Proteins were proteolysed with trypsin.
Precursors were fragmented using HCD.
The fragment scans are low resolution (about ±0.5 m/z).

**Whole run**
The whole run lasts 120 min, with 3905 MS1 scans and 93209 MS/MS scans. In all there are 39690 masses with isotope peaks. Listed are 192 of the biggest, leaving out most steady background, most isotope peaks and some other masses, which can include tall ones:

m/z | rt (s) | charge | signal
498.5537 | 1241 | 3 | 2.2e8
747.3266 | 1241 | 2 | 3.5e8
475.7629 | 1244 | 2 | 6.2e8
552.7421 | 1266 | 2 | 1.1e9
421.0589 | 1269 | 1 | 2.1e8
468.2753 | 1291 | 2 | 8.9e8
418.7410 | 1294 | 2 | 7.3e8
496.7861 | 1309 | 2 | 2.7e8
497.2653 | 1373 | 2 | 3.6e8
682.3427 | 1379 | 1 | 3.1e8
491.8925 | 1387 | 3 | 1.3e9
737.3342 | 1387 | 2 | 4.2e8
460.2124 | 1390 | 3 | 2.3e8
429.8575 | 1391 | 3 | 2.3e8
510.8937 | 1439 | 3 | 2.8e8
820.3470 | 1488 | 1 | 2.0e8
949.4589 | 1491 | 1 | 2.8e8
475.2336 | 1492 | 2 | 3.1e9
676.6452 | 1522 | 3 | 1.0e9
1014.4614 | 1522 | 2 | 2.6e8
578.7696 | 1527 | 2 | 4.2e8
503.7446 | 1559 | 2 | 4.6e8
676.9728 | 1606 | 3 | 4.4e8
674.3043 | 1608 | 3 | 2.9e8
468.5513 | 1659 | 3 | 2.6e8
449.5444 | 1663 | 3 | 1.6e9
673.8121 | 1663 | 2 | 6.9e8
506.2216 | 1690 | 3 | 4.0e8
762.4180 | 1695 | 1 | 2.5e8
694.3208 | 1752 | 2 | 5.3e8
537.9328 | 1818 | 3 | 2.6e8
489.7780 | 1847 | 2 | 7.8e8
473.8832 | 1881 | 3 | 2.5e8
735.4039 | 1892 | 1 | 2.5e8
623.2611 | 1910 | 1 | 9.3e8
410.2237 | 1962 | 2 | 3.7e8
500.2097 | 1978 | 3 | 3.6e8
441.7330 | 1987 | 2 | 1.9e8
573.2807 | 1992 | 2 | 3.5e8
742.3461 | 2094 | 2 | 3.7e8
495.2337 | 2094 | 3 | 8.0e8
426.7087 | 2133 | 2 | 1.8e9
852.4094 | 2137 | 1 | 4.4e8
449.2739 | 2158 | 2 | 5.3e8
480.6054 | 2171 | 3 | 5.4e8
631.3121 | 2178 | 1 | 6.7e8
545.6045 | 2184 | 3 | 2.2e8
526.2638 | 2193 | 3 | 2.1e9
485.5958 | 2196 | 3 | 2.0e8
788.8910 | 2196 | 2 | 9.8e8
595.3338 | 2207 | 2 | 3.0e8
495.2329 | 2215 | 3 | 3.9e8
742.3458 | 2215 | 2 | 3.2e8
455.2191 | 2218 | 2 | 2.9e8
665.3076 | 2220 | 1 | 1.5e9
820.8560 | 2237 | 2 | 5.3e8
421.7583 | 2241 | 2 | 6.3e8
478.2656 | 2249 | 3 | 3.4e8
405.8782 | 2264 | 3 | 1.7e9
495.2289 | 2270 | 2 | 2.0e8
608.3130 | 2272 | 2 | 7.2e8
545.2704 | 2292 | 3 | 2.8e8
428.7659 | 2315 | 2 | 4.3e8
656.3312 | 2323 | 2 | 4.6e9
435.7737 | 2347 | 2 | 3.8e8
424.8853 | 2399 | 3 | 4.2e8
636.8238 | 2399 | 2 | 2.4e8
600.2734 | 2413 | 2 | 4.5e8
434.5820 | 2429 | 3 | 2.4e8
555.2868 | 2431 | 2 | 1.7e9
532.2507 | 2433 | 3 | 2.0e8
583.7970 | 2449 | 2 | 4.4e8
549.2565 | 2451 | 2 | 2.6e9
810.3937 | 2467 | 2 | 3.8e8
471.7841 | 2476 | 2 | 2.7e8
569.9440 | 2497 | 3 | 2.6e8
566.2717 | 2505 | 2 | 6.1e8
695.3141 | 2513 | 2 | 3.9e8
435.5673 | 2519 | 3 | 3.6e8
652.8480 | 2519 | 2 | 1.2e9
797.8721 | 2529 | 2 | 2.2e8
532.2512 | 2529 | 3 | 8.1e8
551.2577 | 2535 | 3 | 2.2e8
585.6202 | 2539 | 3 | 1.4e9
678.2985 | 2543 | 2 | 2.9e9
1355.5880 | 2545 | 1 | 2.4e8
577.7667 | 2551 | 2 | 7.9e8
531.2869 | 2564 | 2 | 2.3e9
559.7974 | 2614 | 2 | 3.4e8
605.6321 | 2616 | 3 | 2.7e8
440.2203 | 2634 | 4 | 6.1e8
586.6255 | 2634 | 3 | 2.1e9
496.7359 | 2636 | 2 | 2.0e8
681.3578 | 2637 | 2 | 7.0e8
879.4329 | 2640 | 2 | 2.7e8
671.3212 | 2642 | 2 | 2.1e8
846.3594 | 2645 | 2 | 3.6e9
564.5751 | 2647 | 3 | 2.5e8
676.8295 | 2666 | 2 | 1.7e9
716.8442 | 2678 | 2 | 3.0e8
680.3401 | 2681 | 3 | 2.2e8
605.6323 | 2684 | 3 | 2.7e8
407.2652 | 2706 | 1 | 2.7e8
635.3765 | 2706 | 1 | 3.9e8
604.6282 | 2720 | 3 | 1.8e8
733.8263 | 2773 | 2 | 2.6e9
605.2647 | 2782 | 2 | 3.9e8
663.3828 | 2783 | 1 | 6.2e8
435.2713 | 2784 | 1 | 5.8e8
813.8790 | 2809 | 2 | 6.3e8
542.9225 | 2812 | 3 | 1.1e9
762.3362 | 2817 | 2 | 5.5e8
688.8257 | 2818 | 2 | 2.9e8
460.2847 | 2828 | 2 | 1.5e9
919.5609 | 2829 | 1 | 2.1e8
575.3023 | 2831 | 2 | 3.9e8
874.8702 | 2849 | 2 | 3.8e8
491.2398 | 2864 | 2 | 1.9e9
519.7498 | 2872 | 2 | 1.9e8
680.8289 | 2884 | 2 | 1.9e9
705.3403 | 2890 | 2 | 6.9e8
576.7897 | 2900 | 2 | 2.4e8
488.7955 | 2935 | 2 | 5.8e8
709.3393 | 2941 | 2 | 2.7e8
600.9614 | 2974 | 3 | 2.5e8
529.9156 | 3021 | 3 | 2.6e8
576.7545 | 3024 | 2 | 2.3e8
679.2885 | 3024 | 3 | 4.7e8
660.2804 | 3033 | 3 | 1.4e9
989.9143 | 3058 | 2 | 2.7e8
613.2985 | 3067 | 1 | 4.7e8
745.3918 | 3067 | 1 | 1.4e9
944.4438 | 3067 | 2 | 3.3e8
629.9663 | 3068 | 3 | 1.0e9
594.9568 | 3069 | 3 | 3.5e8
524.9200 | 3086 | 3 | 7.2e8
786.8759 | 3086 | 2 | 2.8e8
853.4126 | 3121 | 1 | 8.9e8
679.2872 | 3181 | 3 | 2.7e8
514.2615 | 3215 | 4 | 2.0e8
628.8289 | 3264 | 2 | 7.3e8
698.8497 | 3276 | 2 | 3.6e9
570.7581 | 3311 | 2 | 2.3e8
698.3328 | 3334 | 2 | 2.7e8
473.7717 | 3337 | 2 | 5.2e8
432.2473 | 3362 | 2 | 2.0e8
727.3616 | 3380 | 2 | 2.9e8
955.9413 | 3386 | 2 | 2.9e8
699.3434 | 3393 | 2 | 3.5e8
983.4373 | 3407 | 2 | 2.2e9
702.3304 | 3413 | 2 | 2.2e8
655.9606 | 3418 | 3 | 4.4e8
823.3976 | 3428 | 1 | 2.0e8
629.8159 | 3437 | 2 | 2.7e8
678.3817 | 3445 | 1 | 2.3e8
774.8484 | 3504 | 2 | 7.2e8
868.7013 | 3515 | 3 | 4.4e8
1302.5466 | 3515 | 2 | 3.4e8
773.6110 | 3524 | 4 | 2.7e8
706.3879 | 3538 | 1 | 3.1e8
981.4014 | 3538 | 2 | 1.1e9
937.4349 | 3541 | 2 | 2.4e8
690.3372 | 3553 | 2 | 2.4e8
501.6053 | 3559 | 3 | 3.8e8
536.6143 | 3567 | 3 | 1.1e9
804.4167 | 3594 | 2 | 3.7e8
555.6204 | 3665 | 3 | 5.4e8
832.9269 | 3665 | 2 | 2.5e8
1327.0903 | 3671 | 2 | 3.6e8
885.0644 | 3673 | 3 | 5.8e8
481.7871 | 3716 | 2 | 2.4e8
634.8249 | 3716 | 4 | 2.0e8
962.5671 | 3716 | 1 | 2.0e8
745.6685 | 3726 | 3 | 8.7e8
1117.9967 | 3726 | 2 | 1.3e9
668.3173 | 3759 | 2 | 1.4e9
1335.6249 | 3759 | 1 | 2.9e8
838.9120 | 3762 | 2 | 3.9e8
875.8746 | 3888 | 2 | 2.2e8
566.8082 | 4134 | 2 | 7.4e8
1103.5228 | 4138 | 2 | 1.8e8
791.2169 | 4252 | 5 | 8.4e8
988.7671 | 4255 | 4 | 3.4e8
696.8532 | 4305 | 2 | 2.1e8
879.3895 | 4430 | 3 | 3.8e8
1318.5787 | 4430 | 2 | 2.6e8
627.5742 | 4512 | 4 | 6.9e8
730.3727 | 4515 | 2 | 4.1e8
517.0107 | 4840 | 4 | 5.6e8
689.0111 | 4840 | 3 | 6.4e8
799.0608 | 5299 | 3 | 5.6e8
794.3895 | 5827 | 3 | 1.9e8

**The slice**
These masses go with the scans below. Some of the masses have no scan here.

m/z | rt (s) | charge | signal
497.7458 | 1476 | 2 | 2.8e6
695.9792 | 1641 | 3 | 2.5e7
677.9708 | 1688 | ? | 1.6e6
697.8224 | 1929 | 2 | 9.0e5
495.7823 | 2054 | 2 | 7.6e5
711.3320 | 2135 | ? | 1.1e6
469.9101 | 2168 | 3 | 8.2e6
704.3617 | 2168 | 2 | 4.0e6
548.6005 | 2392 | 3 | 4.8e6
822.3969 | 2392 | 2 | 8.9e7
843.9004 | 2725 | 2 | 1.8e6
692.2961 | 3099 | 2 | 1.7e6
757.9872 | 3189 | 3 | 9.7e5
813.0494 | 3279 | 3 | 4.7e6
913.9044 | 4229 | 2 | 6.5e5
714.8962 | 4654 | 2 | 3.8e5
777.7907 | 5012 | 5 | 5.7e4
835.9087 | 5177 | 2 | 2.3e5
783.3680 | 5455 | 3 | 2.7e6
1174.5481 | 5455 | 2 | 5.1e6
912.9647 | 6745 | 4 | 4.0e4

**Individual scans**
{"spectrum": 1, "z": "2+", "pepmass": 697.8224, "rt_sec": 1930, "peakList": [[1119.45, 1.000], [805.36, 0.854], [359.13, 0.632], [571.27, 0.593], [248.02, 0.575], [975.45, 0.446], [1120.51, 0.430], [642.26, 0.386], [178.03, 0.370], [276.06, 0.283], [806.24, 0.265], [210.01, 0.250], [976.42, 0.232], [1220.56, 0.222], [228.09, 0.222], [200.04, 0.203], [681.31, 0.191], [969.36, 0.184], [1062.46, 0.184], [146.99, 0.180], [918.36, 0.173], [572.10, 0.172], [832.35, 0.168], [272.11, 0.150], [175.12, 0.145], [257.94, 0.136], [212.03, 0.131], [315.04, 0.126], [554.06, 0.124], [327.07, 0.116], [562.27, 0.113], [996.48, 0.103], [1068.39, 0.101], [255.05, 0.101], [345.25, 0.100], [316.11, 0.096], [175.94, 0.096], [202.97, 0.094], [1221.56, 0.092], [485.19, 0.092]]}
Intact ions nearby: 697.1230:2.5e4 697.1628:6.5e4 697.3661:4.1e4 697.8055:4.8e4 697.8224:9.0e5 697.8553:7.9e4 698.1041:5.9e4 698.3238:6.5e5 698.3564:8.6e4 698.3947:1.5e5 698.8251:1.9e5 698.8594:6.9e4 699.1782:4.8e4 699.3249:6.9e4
Annotation: 1119.45 y11, 805.36 y7, 359.13 y3, 571.27 y5, 248.02 a2, 975.45 y9, 1120.51 y11 13C, 642.26 y6, 276.06 b2, 806.24 y7 13C, 976.42 y9 13C, 1220.56 y12, 1062.46 y10, 146.99 a1, 918.36 y8, 572.10 y5 13C, 272.11 y2, 175.12 y1, 257.94 b2-H2O, 315.04 b3-H2O, 562.27 a6, 255.05 y2-NH3, 1221.56 y12 13C
Best match: [+43.0058]-MTGSGIYAPDSPR
Reliability: 45%

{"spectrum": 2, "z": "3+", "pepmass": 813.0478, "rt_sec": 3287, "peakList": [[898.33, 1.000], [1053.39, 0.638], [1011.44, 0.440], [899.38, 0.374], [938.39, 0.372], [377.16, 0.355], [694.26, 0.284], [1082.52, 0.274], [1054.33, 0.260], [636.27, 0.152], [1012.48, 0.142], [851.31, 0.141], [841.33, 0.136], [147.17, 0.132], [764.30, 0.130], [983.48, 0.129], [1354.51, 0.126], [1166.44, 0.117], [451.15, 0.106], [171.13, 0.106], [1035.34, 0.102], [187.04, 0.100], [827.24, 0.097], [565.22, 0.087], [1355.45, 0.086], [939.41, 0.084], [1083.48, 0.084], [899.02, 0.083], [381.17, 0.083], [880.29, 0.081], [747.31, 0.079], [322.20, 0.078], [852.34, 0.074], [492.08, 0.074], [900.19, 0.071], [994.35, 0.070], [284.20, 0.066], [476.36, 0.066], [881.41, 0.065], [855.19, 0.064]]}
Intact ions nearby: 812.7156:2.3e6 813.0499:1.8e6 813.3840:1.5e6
Annotation: 898.33 b8, 1053.39 y9, 1011.44 b9, 938.39 y8, 377.16 y3, 694.26 b6, 1082.52 b10, 1054.33 y9 13C, 636.27 y5, 1012.48 b9 13C, 851.31 y7, 841.33 b7, 147.17 y1, 764.30 y6, 983.48 a9, 1354.51 y12, 1166.44 y10, 451.15 b4, 1035.34 y9-H2O, 565.22 b5, 1355.45 y12 13C, 939.41 y8 13C, 1083.48 b10 13C, 880.29 b8-H2O, 747.31 y6-NH3, 322.20 b3, 852.34 y7 13C, 994.35 b9-NH3, 476.36 y4
Best match: ALHENEFGIASTLDSSQC[+57.0215]VTEK via the M+1 peak
Reliability: 90%

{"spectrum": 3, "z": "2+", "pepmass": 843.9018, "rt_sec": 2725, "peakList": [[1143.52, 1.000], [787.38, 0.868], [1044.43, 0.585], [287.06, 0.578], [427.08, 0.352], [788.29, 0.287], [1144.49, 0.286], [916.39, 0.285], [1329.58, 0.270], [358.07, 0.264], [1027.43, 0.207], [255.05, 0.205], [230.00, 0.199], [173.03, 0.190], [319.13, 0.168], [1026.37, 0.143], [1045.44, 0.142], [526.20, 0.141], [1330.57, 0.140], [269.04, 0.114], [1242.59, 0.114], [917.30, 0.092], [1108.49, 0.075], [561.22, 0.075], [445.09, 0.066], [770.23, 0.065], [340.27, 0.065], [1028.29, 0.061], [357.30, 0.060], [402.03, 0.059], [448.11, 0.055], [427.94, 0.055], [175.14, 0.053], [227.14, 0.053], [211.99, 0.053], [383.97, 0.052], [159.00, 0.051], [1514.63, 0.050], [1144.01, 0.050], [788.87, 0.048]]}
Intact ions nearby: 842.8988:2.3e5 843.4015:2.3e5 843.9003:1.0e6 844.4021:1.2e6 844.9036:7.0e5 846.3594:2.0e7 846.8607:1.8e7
Annotation: 1143.52 y10, 787.38 y7, 1044.43 y9, 287.06 b3, 427.08 b5-H2O, 788.29 y7 13C, 916.39 y8, 1329.58 y12, 358.07 b4, 1027.43 y9-NH3, 230.00 b2, 173.03 b1, 319.13 y3, 1026.37 y9-H2O, 1045.44 y9 13C, 526.20 b6-H2O, 1330.57 y12 13C, 269.04 b3-H2O, 1242.59 y11, 917.30 y8 13C, 1108.49 b11-H2O, 561.22 y5, 445.09 b5, 770.23 y7-NH3, 340.27 b4-H2O, 1028.29 y9-NH3 13C, 448.11 y4, 427.94 b5-H2O 13C, 175.14 y1, 211.99 b2-H2O, 1514.63 y15
Best match: [+43.0058]-EGGASVVQEPELEGSR
Reliability: 85%

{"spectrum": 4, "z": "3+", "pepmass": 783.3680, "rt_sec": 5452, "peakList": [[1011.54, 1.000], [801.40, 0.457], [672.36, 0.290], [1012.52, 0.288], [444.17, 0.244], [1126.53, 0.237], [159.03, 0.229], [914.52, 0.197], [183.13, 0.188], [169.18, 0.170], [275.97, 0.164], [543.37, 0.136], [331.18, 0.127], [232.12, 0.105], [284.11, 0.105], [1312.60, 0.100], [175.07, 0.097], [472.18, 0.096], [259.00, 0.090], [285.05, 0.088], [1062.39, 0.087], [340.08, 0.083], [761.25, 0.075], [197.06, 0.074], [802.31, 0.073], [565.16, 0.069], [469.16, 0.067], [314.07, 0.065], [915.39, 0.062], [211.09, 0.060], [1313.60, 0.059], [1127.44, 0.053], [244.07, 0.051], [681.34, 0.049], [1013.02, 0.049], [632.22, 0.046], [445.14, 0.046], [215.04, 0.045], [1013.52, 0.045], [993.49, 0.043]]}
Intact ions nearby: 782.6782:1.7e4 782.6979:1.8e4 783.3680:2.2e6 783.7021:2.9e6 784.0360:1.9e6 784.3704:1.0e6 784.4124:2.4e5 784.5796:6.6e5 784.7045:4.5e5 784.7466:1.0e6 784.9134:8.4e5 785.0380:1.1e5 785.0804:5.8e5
Annotation: 1011.54 y9, 801.40 y7, 672.36 y6, 1012.52 y9 13C, 444.17 y4 or a4, 1126.53 y10, 159.03 imm. W, 914.52 y8, 275.97 b2, 543.37 y5, 331.18 y3, 232.12 y2, 1312.60 y11, 175.07 y1, 472.18 b4, 259.00 b2-NH3, 802.31 y7 13C, 314.07 y3-NH3, 915.39 y8 13C, 1313.60 y11 13C, 1127.44 y10 13C, 215.04 y2-NH3, 993.49 y9-H2O
Best match: DC[+57.0215]PVSSFNEWDPLEEVIVGR
Reliability: 99%

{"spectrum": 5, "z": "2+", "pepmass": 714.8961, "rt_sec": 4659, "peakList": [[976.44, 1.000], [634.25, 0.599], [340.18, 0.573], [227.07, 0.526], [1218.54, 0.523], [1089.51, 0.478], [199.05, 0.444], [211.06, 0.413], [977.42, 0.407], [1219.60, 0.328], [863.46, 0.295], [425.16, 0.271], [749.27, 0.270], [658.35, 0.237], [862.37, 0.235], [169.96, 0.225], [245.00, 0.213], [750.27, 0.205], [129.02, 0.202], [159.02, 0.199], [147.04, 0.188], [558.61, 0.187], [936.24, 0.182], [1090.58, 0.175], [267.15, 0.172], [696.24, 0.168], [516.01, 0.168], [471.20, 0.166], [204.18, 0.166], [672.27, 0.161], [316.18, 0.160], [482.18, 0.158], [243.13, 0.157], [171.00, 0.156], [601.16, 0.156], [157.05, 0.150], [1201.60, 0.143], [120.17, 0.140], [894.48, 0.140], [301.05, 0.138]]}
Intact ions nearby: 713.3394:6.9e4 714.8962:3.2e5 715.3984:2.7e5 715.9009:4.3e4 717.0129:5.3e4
Annotation: 976.44 y9, 634.25 y6, 340.18 b3, 1218.54 y11, 1089.51 y10, 211.06 b2, 977.42 y9 13C, 1219.60 y11 13C, 425.16 a4, 749.27 y7, 658.35 y12^2, 862.37 y8, 1090.58 y10 13C, 157.05 y1-H2O, 1201.60 y11-NH3, 120.17 imm. F
Best match: LPEINLDGVVGFR
Reliability: 99%

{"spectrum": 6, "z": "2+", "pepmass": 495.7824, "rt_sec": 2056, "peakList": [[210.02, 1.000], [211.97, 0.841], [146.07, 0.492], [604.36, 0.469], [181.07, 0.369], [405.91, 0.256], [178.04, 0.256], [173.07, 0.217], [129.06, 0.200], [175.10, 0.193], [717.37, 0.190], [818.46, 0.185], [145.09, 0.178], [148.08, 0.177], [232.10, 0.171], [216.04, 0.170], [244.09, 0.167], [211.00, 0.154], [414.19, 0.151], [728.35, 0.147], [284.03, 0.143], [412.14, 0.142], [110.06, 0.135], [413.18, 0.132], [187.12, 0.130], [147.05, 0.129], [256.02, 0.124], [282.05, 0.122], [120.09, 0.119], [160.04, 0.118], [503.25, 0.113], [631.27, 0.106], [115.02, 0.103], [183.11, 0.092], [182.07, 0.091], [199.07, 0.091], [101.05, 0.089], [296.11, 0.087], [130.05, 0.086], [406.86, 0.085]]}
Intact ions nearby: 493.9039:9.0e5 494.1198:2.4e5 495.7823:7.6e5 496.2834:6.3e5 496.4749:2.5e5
Annotation: 604.36 y6, 173.07 b2, 175.10 y1, 717.37 y7, 818.46 y8, 145.09 a2, 256.02 b3-H2O, 503.25 y5
Best match: TATLTISGAR
Reliability: 95%

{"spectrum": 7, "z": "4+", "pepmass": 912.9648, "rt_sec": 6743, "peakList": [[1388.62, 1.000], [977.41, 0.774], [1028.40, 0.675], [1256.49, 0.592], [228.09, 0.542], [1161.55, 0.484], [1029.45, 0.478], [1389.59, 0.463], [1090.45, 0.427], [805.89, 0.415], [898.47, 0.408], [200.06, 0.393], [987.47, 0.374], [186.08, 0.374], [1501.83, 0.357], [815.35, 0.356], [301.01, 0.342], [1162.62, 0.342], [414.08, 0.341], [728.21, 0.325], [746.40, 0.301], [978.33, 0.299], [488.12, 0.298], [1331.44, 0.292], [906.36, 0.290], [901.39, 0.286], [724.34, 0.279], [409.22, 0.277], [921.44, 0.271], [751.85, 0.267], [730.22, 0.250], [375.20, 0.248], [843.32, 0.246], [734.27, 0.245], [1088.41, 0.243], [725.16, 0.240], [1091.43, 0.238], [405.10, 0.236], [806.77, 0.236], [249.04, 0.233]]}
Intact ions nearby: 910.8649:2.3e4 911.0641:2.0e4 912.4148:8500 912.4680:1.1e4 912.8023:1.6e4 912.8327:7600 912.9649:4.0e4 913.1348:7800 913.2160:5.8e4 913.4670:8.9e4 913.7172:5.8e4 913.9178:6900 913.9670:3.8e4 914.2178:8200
Annotation: 1388.62 y13, 977.41 y8, 1028.40 b9, 1256.49 b11, 228.09 y2-H2O, 1161.55 y10, 1029.45 b9 13C, 1389.59 y13 13C, 1090.45 y9, 1501.83 y14, 815.35 a7, 1162.62 y10 13C, 414.08 b3, 746.40 y6, 978.33 y8 13C, 1331.44 y12, 906.36 y7, 921.44 y17^2, 751.85 y14^2, 375.20 y3-H2O, 843.32 b7, 1091.43 y9 13C
Best match: K[+57.0215]LDLNSDGQLDFQEFLNLIGGLAIAC[+57.0215]HESFVK
Reliability: 20%
Competing matches: [+57.0215]-KLDLNSDGQLDFQEFLNLIGGLAIAC[+57.0215]HESFVK, probability 15%
The doubt is over which residue is modified.

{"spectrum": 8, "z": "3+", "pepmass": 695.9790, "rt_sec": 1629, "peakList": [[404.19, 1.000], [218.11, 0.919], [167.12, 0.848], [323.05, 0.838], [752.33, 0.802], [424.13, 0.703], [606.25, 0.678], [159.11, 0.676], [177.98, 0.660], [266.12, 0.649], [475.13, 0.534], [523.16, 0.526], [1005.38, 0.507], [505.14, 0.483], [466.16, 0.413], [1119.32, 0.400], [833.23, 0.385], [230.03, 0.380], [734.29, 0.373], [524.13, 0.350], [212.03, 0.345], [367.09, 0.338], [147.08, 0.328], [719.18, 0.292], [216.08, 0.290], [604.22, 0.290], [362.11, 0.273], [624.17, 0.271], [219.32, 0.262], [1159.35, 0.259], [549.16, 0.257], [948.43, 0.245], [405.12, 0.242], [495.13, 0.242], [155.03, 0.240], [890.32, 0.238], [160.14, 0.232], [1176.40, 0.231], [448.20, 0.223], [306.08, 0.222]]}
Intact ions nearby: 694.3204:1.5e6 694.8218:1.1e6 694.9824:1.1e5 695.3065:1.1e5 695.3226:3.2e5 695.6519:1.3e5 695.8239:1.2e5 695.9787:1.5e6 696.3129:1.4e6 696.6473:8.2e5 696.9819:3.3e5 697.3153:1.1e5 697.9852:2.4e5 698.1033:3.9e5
Annotation: 218.11 b2, 505.14 b5, 147.08 y1, 362.11 y3, 948.43 y8-H2O, 306.08 y5^2
Best match: [+43.0058]-SSSAEESGQDVLENTFSQK
Reliability: 30%

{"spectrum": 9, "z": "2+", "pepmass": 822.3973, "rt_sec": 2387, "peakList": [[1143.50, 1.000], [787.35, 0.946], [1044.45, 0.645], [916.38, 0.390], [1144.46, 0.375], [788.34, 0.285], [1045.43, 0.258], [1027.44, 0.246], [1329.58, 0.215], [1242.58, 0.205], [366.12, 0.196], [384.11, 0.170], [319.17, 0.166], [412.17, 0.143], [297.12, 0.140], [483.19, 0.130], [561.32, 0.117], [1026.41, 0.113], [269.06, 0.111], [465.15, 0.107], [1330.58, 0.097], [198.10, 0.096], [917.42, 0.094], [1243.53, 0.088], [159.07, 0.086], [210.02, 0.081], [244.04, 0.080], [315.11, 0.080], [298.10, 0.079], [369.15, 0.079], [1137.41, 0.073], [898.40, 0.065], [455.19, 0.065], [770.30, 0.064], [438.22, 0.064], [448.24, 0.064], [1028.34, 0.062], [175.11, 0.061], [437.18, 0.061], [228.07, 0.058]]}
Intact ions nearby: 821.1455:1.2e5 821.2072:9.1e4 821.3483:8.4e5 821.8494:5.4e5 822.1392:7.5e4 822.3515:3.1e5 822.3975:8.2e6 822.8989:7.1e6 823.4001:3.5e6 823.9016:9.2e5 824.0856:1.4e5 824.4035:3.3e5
Compared with scan 3, this peptide measures about 43.01 Da lighter. The peaks in common include that scan's y4, y5, y7, y8, y9, y10, y11 and y12. Moved by the same mass: that scan's b3 to 244.04, b4 to 315.11.
Annotation: 1143.50 y10, 787.35 y7, 1044.45 y9, 916.38 y8, 1144.46 y10 13C, 788.34 y7 13C, 1045.43 y9 13C, 1027.44 y9-NH3, 1329.58 y12, 1242.58 y11, 384.11 b5-H2O, 319.17 y3, 297.12 b4-H2O, 483.19 b6-H2O, 561.32 y5, 1026.41 y9-H2O, 1330.58 y12 13C, 917.42 y8 13C, 1243.53 y11 13C, 159.07 a2, 244.04 b3, 315.11 b4, 898.40 y8-H2O, 770.30 y7-NH3, 448.24 y4, 1028.34 y9-NH3 13C, 175.11 y1
Best match: EGGASVVQEPELEGSR
Reliability: 99%

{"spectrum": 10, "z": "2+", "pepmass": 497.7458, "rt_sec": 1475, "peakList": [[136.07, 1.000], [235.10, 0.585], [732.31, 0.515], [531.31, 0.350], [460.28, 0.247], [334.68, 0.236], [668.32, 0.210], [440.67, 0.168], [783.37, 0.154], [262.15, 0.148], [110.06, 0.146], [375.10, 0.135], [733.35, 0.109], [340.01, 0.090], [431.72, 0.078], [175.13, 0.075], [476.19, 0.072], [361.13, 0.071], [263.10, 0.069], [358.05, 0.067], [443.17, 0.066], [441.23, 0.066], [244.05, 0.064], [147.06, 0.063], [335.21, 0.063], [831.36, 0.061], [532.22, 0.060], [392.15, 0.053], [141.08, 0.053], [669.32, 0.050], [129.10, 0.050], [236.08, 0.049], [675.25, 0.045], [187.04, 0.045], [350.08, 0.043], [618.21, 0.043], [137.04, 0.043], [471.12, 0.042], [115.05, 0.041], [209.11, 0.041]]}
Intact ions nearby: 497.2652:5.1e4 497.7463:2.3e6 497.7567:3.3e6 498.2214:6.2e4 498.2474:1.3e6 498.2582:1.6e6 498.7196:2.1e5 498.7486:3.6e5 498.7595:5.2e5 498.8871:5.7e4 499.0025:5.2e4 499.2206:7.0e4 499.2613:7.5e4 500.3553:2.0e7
Annotation: 235.10 a2, 732.31 y8, 262.15 y2, 375.10 y3, 733.35 b8, 263.10 b2, 244.05 y2-H2O, 147.06 y1, 831.36 y9, 129.10 y1-H2O, 675.25 y7, 618.21 y6
Best match: YVGGGGELDK
Reliability: 99%

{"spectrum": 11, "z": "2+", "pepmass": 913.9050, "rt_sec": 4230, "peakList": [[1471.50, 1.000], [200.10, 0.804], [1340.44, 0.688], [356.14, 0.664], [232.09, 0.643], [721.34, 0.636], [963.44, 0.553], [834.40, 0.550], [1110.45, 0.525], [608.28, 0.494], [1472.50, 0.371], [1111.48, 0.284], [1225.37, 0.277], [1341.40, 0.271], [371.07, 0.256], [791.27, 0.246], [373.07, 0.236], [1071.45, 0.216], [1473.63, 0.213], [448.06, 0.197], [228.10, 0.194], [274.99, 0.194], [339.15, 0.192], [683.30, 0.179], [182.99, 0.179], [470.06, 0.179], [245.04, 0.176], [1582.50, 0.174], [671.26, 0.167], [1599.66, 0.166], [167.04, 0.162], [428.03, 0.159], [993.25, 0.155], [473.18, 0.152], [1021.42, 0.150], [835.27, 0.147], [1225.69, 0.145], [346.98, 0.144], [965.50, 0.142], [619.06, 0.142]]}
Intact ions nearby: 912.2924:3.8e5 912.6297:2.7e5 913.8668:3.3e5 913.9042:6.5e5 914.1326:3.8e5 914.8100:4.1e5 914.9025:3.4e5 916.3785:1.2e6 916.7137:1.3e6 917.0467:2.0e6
Annotation: 1471.50 y12, 200.10 a2, 1340.44 y11, 356.14 b3, 232.09 y2, 721.34 y6, 963.44 y8, 834.40 y7, 1110.45 y9, 608.28 y5, 1472.50 y12 13C, 1111.48 y9 13C, 1225.37 y10, 1341.40 y11 13C, 791.27 y13-H2O^2, 448.06 y4, 228.10 b2, 339.15 b3-NH3, 470.06 b4-NH3, 671.26 y11^2, 1599.66 y13, 993.25 b8, 473.18 y8-H2O^2, 835.27 y7 13C, 346.98 y3
Best match: NLQMDDFELLC[+57.0215]TDGR
Reliability: 99%

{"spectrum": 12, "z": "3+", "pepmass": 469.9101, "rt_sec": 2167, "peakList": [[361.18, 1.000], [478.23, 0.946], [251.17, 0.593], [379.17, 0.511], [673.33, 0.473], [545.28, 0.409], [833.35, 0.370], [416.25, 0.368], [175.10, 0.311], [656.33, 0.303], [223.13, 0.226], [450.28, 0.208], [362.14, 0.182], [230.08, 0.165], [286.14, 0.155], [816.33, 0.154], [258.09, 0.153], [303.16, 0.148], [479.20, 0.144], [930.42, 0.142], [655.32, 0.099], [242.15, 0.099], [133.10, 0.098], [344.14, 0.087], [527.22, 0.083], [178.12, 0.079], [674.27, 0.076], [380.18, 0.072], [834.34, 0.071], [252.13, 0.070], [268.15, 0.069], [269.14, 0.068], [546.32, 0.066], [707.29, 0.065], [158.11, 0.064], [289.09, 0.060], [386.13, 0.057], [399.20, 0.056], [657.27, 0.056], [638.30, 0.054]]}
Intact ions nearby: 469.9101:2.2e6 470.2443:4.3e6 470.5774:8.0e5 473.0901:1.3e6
Annotation: 361.18 b3-H2O, 478.23 b4, 251.17 b2, 379.17 b3, 673.33 y5, 545.28 y4, 833.35 y6, 416.25 y3, 175.10 y1, 223.13 a2, 450.28 a4, 286.14 y2-NH3, 816.33 y6-NH3, 303.16 y2, 479.20 b4 13C, 930.42 y7, 655.32 y5-H2O, 527.22 y4-H2O, 674.27 y5 13C, 380.18 b3 13C, 834.34 y6 13C, 546.32 y4 13C, 158.11 y1-NH3, 399.20 y3-NH3
Best match: HLQVPC[+57.0215]QELQR
Reliability: 99%

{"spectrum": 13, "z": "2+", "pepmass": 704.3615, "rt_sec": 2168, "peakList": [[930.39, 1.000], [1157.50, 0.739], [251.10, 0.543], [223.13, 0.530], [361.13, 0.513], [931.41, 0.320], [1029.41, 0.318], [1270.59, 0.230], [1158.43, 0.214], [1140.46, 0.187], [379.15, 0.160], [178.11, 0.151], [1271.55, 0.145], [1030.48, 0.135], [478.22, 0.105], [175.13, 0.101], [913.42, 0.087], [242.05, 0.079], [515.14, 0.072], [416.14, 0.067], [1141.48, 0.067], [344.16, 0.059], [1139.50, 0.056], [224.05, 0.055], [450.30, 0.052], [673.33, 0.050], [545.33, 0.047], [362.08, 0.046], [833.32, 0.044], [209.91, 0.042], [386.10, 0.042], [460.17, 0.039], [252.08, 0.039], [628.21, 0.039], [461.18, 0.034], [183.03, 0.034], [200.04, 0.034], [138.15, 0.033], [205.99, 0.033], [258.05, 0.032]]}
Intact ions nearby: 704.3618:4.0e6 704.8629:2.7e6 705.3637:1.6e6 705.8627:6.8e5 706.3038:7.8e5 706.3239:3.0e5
The same neutral mass as scan 12, in a different charge state and at about the same time. The peaks in common include that scan's b3, b4, y1, y3, y4, y5, y6 and y7.
Annotation: 930.39 y7, 1157.50 y9, 251.10 b2, 223.13 a2, 361.13 b3-H2O, 931.41 y7 13C, 1029.41 y8, 1270.59 y10, 1158.43 y9 13C, 1140.46 y9-NH3, 379.15 b3, 1271.55 y10 13C, 1030.48 y8 13C, 478.22 b4, 175.13 y1, 913.42 y7-NH3, 515.14 y8^2, 416.14 y3, 1141.48 y9-NH3 13C, 1139.50 y9-H2O, 450.30 a4, 673.33 y5, 545.33 y4, 833.32 y6, 460.17 b4-H2O
Best match: HLQVPC[+57.0215]QELQR
Reliability: 99%

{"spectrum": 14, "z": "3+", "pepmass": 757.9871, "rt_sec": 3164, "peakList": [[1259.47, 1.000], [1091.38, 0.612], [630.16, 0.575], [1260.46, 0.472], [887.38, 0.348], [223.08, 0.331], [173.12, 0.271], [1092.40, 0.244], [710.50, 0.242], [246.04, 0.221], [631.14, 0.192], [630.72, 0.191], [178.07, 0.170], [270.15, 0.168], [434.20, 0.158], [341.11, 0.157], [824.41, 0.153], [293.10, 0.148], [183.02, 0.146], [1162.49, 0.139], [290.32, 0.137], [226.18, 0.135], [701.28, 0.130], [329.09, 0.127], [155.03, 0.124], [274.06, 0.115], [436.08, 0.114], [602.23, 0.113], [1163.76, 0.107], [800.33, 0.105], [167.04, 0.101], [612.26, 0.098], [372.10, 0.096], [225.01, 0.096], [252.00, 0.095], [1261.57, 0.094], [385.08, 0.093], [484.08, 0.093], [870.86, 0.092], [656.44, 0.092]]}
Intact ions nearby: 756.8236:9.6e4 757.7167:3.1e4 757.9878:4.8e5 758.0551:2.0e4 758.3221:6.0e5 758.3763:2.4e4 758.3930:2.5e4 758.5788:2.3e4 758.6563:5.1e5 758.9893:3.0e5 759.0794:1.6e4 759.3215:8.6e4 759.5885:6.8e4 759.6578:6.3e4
Annotation: 1259.47 y11, 1091.38 y9, 630.16 y4, 1260.46 y11 13C, 887.38 y7, 173.12 a2, 1092.40 y9 13C, 710.50 y12^2, 630.72 y11^2, 270.15 b3-H2O, 183.02 b2-H2O, 1162.49 y10, 226.18 b4^2, 701.28 y12-H2O^2, 436.08 y3, 800.33 y6, 612.26 y4-H2O, 372.10 y5^2
Best match: EASYEC[+57.0215]LC[+57.0215]PAGFSGLH[+57.0215]C[+57.0215]EK
Reliability: 70%

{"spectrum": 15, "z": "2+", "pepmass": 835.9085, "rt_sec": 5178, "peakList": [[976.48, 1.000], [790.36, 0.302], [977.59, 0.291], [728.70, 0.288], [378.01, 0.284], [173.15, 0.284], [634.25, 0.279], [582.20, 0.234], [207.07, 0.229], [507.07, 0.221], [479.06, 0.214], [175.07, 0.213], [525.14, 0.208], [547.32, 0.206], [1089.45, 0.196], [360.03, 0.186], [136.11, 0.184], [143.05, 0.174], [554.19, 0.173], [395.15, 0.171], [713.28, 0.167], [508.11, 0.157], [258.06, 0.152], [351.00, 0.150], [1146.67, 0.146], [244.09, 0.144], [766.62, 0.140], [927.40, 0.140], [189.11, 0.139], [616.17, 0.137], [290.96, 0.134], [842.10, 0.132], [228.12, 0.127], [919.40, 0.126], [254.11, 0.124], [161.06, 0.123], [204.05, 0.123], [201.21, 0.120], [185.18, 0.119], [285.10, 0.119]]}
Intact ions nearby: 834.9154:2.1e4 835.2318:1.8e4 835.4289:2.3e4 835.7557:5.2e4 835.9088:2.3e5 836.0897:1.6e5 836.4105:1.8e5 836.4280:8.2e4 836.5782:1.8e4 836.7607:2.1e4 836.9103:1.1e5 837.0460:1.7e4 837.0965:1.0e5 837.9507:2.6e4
Annotation: 976.48 y10, 790.36 y8, 977.59 y10 13C, 378.01 b3, 634.25 y6, 582.20 b5, 507.07 b4-H2O, 525.14 b4, 547.32 y5, 1089.45 y11, 360.03 b3-H2O, 554.19 a5, 1146.67 y12, 290.96 b2, 228.12 y2-H2O, 919.40 y9
Best match: C[+39.9949]FSFGIGEGVSTSLVK
Reliability: 75%

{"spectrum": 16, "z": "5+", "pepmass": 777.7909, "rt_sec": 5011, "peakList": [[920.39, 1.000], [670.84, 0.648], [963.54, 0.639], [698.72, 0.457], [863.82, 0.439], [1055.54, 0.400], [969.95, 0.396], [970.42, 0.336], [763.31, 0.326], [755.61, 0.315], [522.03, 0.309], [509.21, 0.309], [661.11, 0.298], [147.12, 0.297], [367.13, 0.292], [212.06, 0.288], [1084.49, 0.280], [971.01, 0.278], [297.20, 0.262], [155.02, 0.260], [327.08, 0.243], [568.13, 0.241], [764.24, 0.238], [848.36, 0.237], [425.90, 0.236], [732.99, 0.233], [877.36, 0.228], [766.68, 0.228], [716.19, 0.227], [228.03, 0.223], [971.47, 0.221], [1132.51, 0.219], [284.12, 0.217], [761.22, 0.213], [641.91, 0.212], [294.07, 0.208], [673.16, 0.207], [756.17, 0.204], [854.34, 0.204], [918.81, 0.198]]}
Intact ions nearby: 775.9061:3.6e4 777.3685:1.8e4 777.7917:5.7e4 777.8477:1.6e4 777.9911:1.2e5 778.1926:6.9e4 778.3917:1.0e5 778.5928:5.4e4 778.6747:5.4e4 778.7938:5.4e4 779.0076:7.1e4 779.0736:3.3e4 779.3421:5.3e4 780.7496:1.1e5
Annotation: 920.39 y15^2, 963.54 b8, 698.72 b12^2, 863.82 y14^2, 1055.54 y18^2, 969.95 y16^2, 763.31 y6, 755.61 b13^2, 522.03 y4, 147.12 y1, 1084.49 b29^3, 568.13 b10^2, 848.36 b7, 228.03 a2, 1132.51 y20^2, 641.91 b11^2, 294.07 y2
Best match: [+43.0058]-DPNPMHIDATFNIIGPGLVLSNPDRPC[+57.0215]HQIDLFK
Reliability: 15%
Competing matches: [+43.0058]-DPNPMHIDATFNIIGPGIVLSNPDRPC[+57.0215]HQIDLFK, probability 15%
The sequence fits with Ile and with Leu.

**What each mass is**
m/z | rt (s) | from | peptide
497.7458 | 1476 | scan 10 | YVGGGGELDK
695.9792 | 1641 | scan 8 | [+43.0058]-SSSAEESGQDVLENTFSQK (only a guess)
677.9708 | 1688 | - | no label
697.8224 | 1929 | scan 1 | [+43.0058]-MTGSGIYAPDSPR (only a guess)
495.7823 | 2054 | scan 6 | TATLTISGAR
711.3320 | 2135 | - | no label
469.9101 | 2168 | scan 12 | HLQVPC[+57.0215]QELQR
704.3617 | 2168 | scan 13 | HLQVPC[+57.0215]QELQR
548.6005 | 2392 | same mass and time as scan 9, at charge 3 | EGGASVVQEPELEGSR
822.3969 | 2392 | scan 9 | EGGASVVQEPELEGSR
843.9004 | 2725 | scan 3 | [+43.0058]-EGGASVVQEPELEGSR
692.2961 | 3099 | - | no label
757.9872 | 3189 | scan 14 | EASYEC[+57.0215]LC[+57.0215]PAGFSGLH[+57.0215]C[+57.0215]EK (uncertain)
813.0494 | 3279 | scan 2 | ALHENEFGIASTLDSSQC[+57.0215]VTEK via the M+1 peak
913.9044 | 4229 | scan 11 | NLQMDDFELLC[+57.0215]TDGR
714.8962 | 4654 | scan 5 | LPEINLDGVVGFR
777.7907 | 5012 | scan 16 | [+43.0058]-DPNPMHIDATFNIIGPGLVLSNPDRPC[+57.0215]HQIDLFK (only a guess)
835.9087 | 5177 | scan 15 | C[+39.9949]FSFGIGEGVSTSLVK (uncertain)
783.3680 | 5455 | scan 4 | DC[+57.0215]PVSSFNEWDPLEEVIVGR
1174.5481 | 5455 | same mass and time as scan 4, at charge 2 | DC[+57.0215]PVSSFNEWDPLEEVIVGR
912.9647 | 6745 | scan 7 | K[+57.0215]LDLNSDGQLDFQEFLNLIGGLAIAC[+57.0215]HESFVK (only a guess)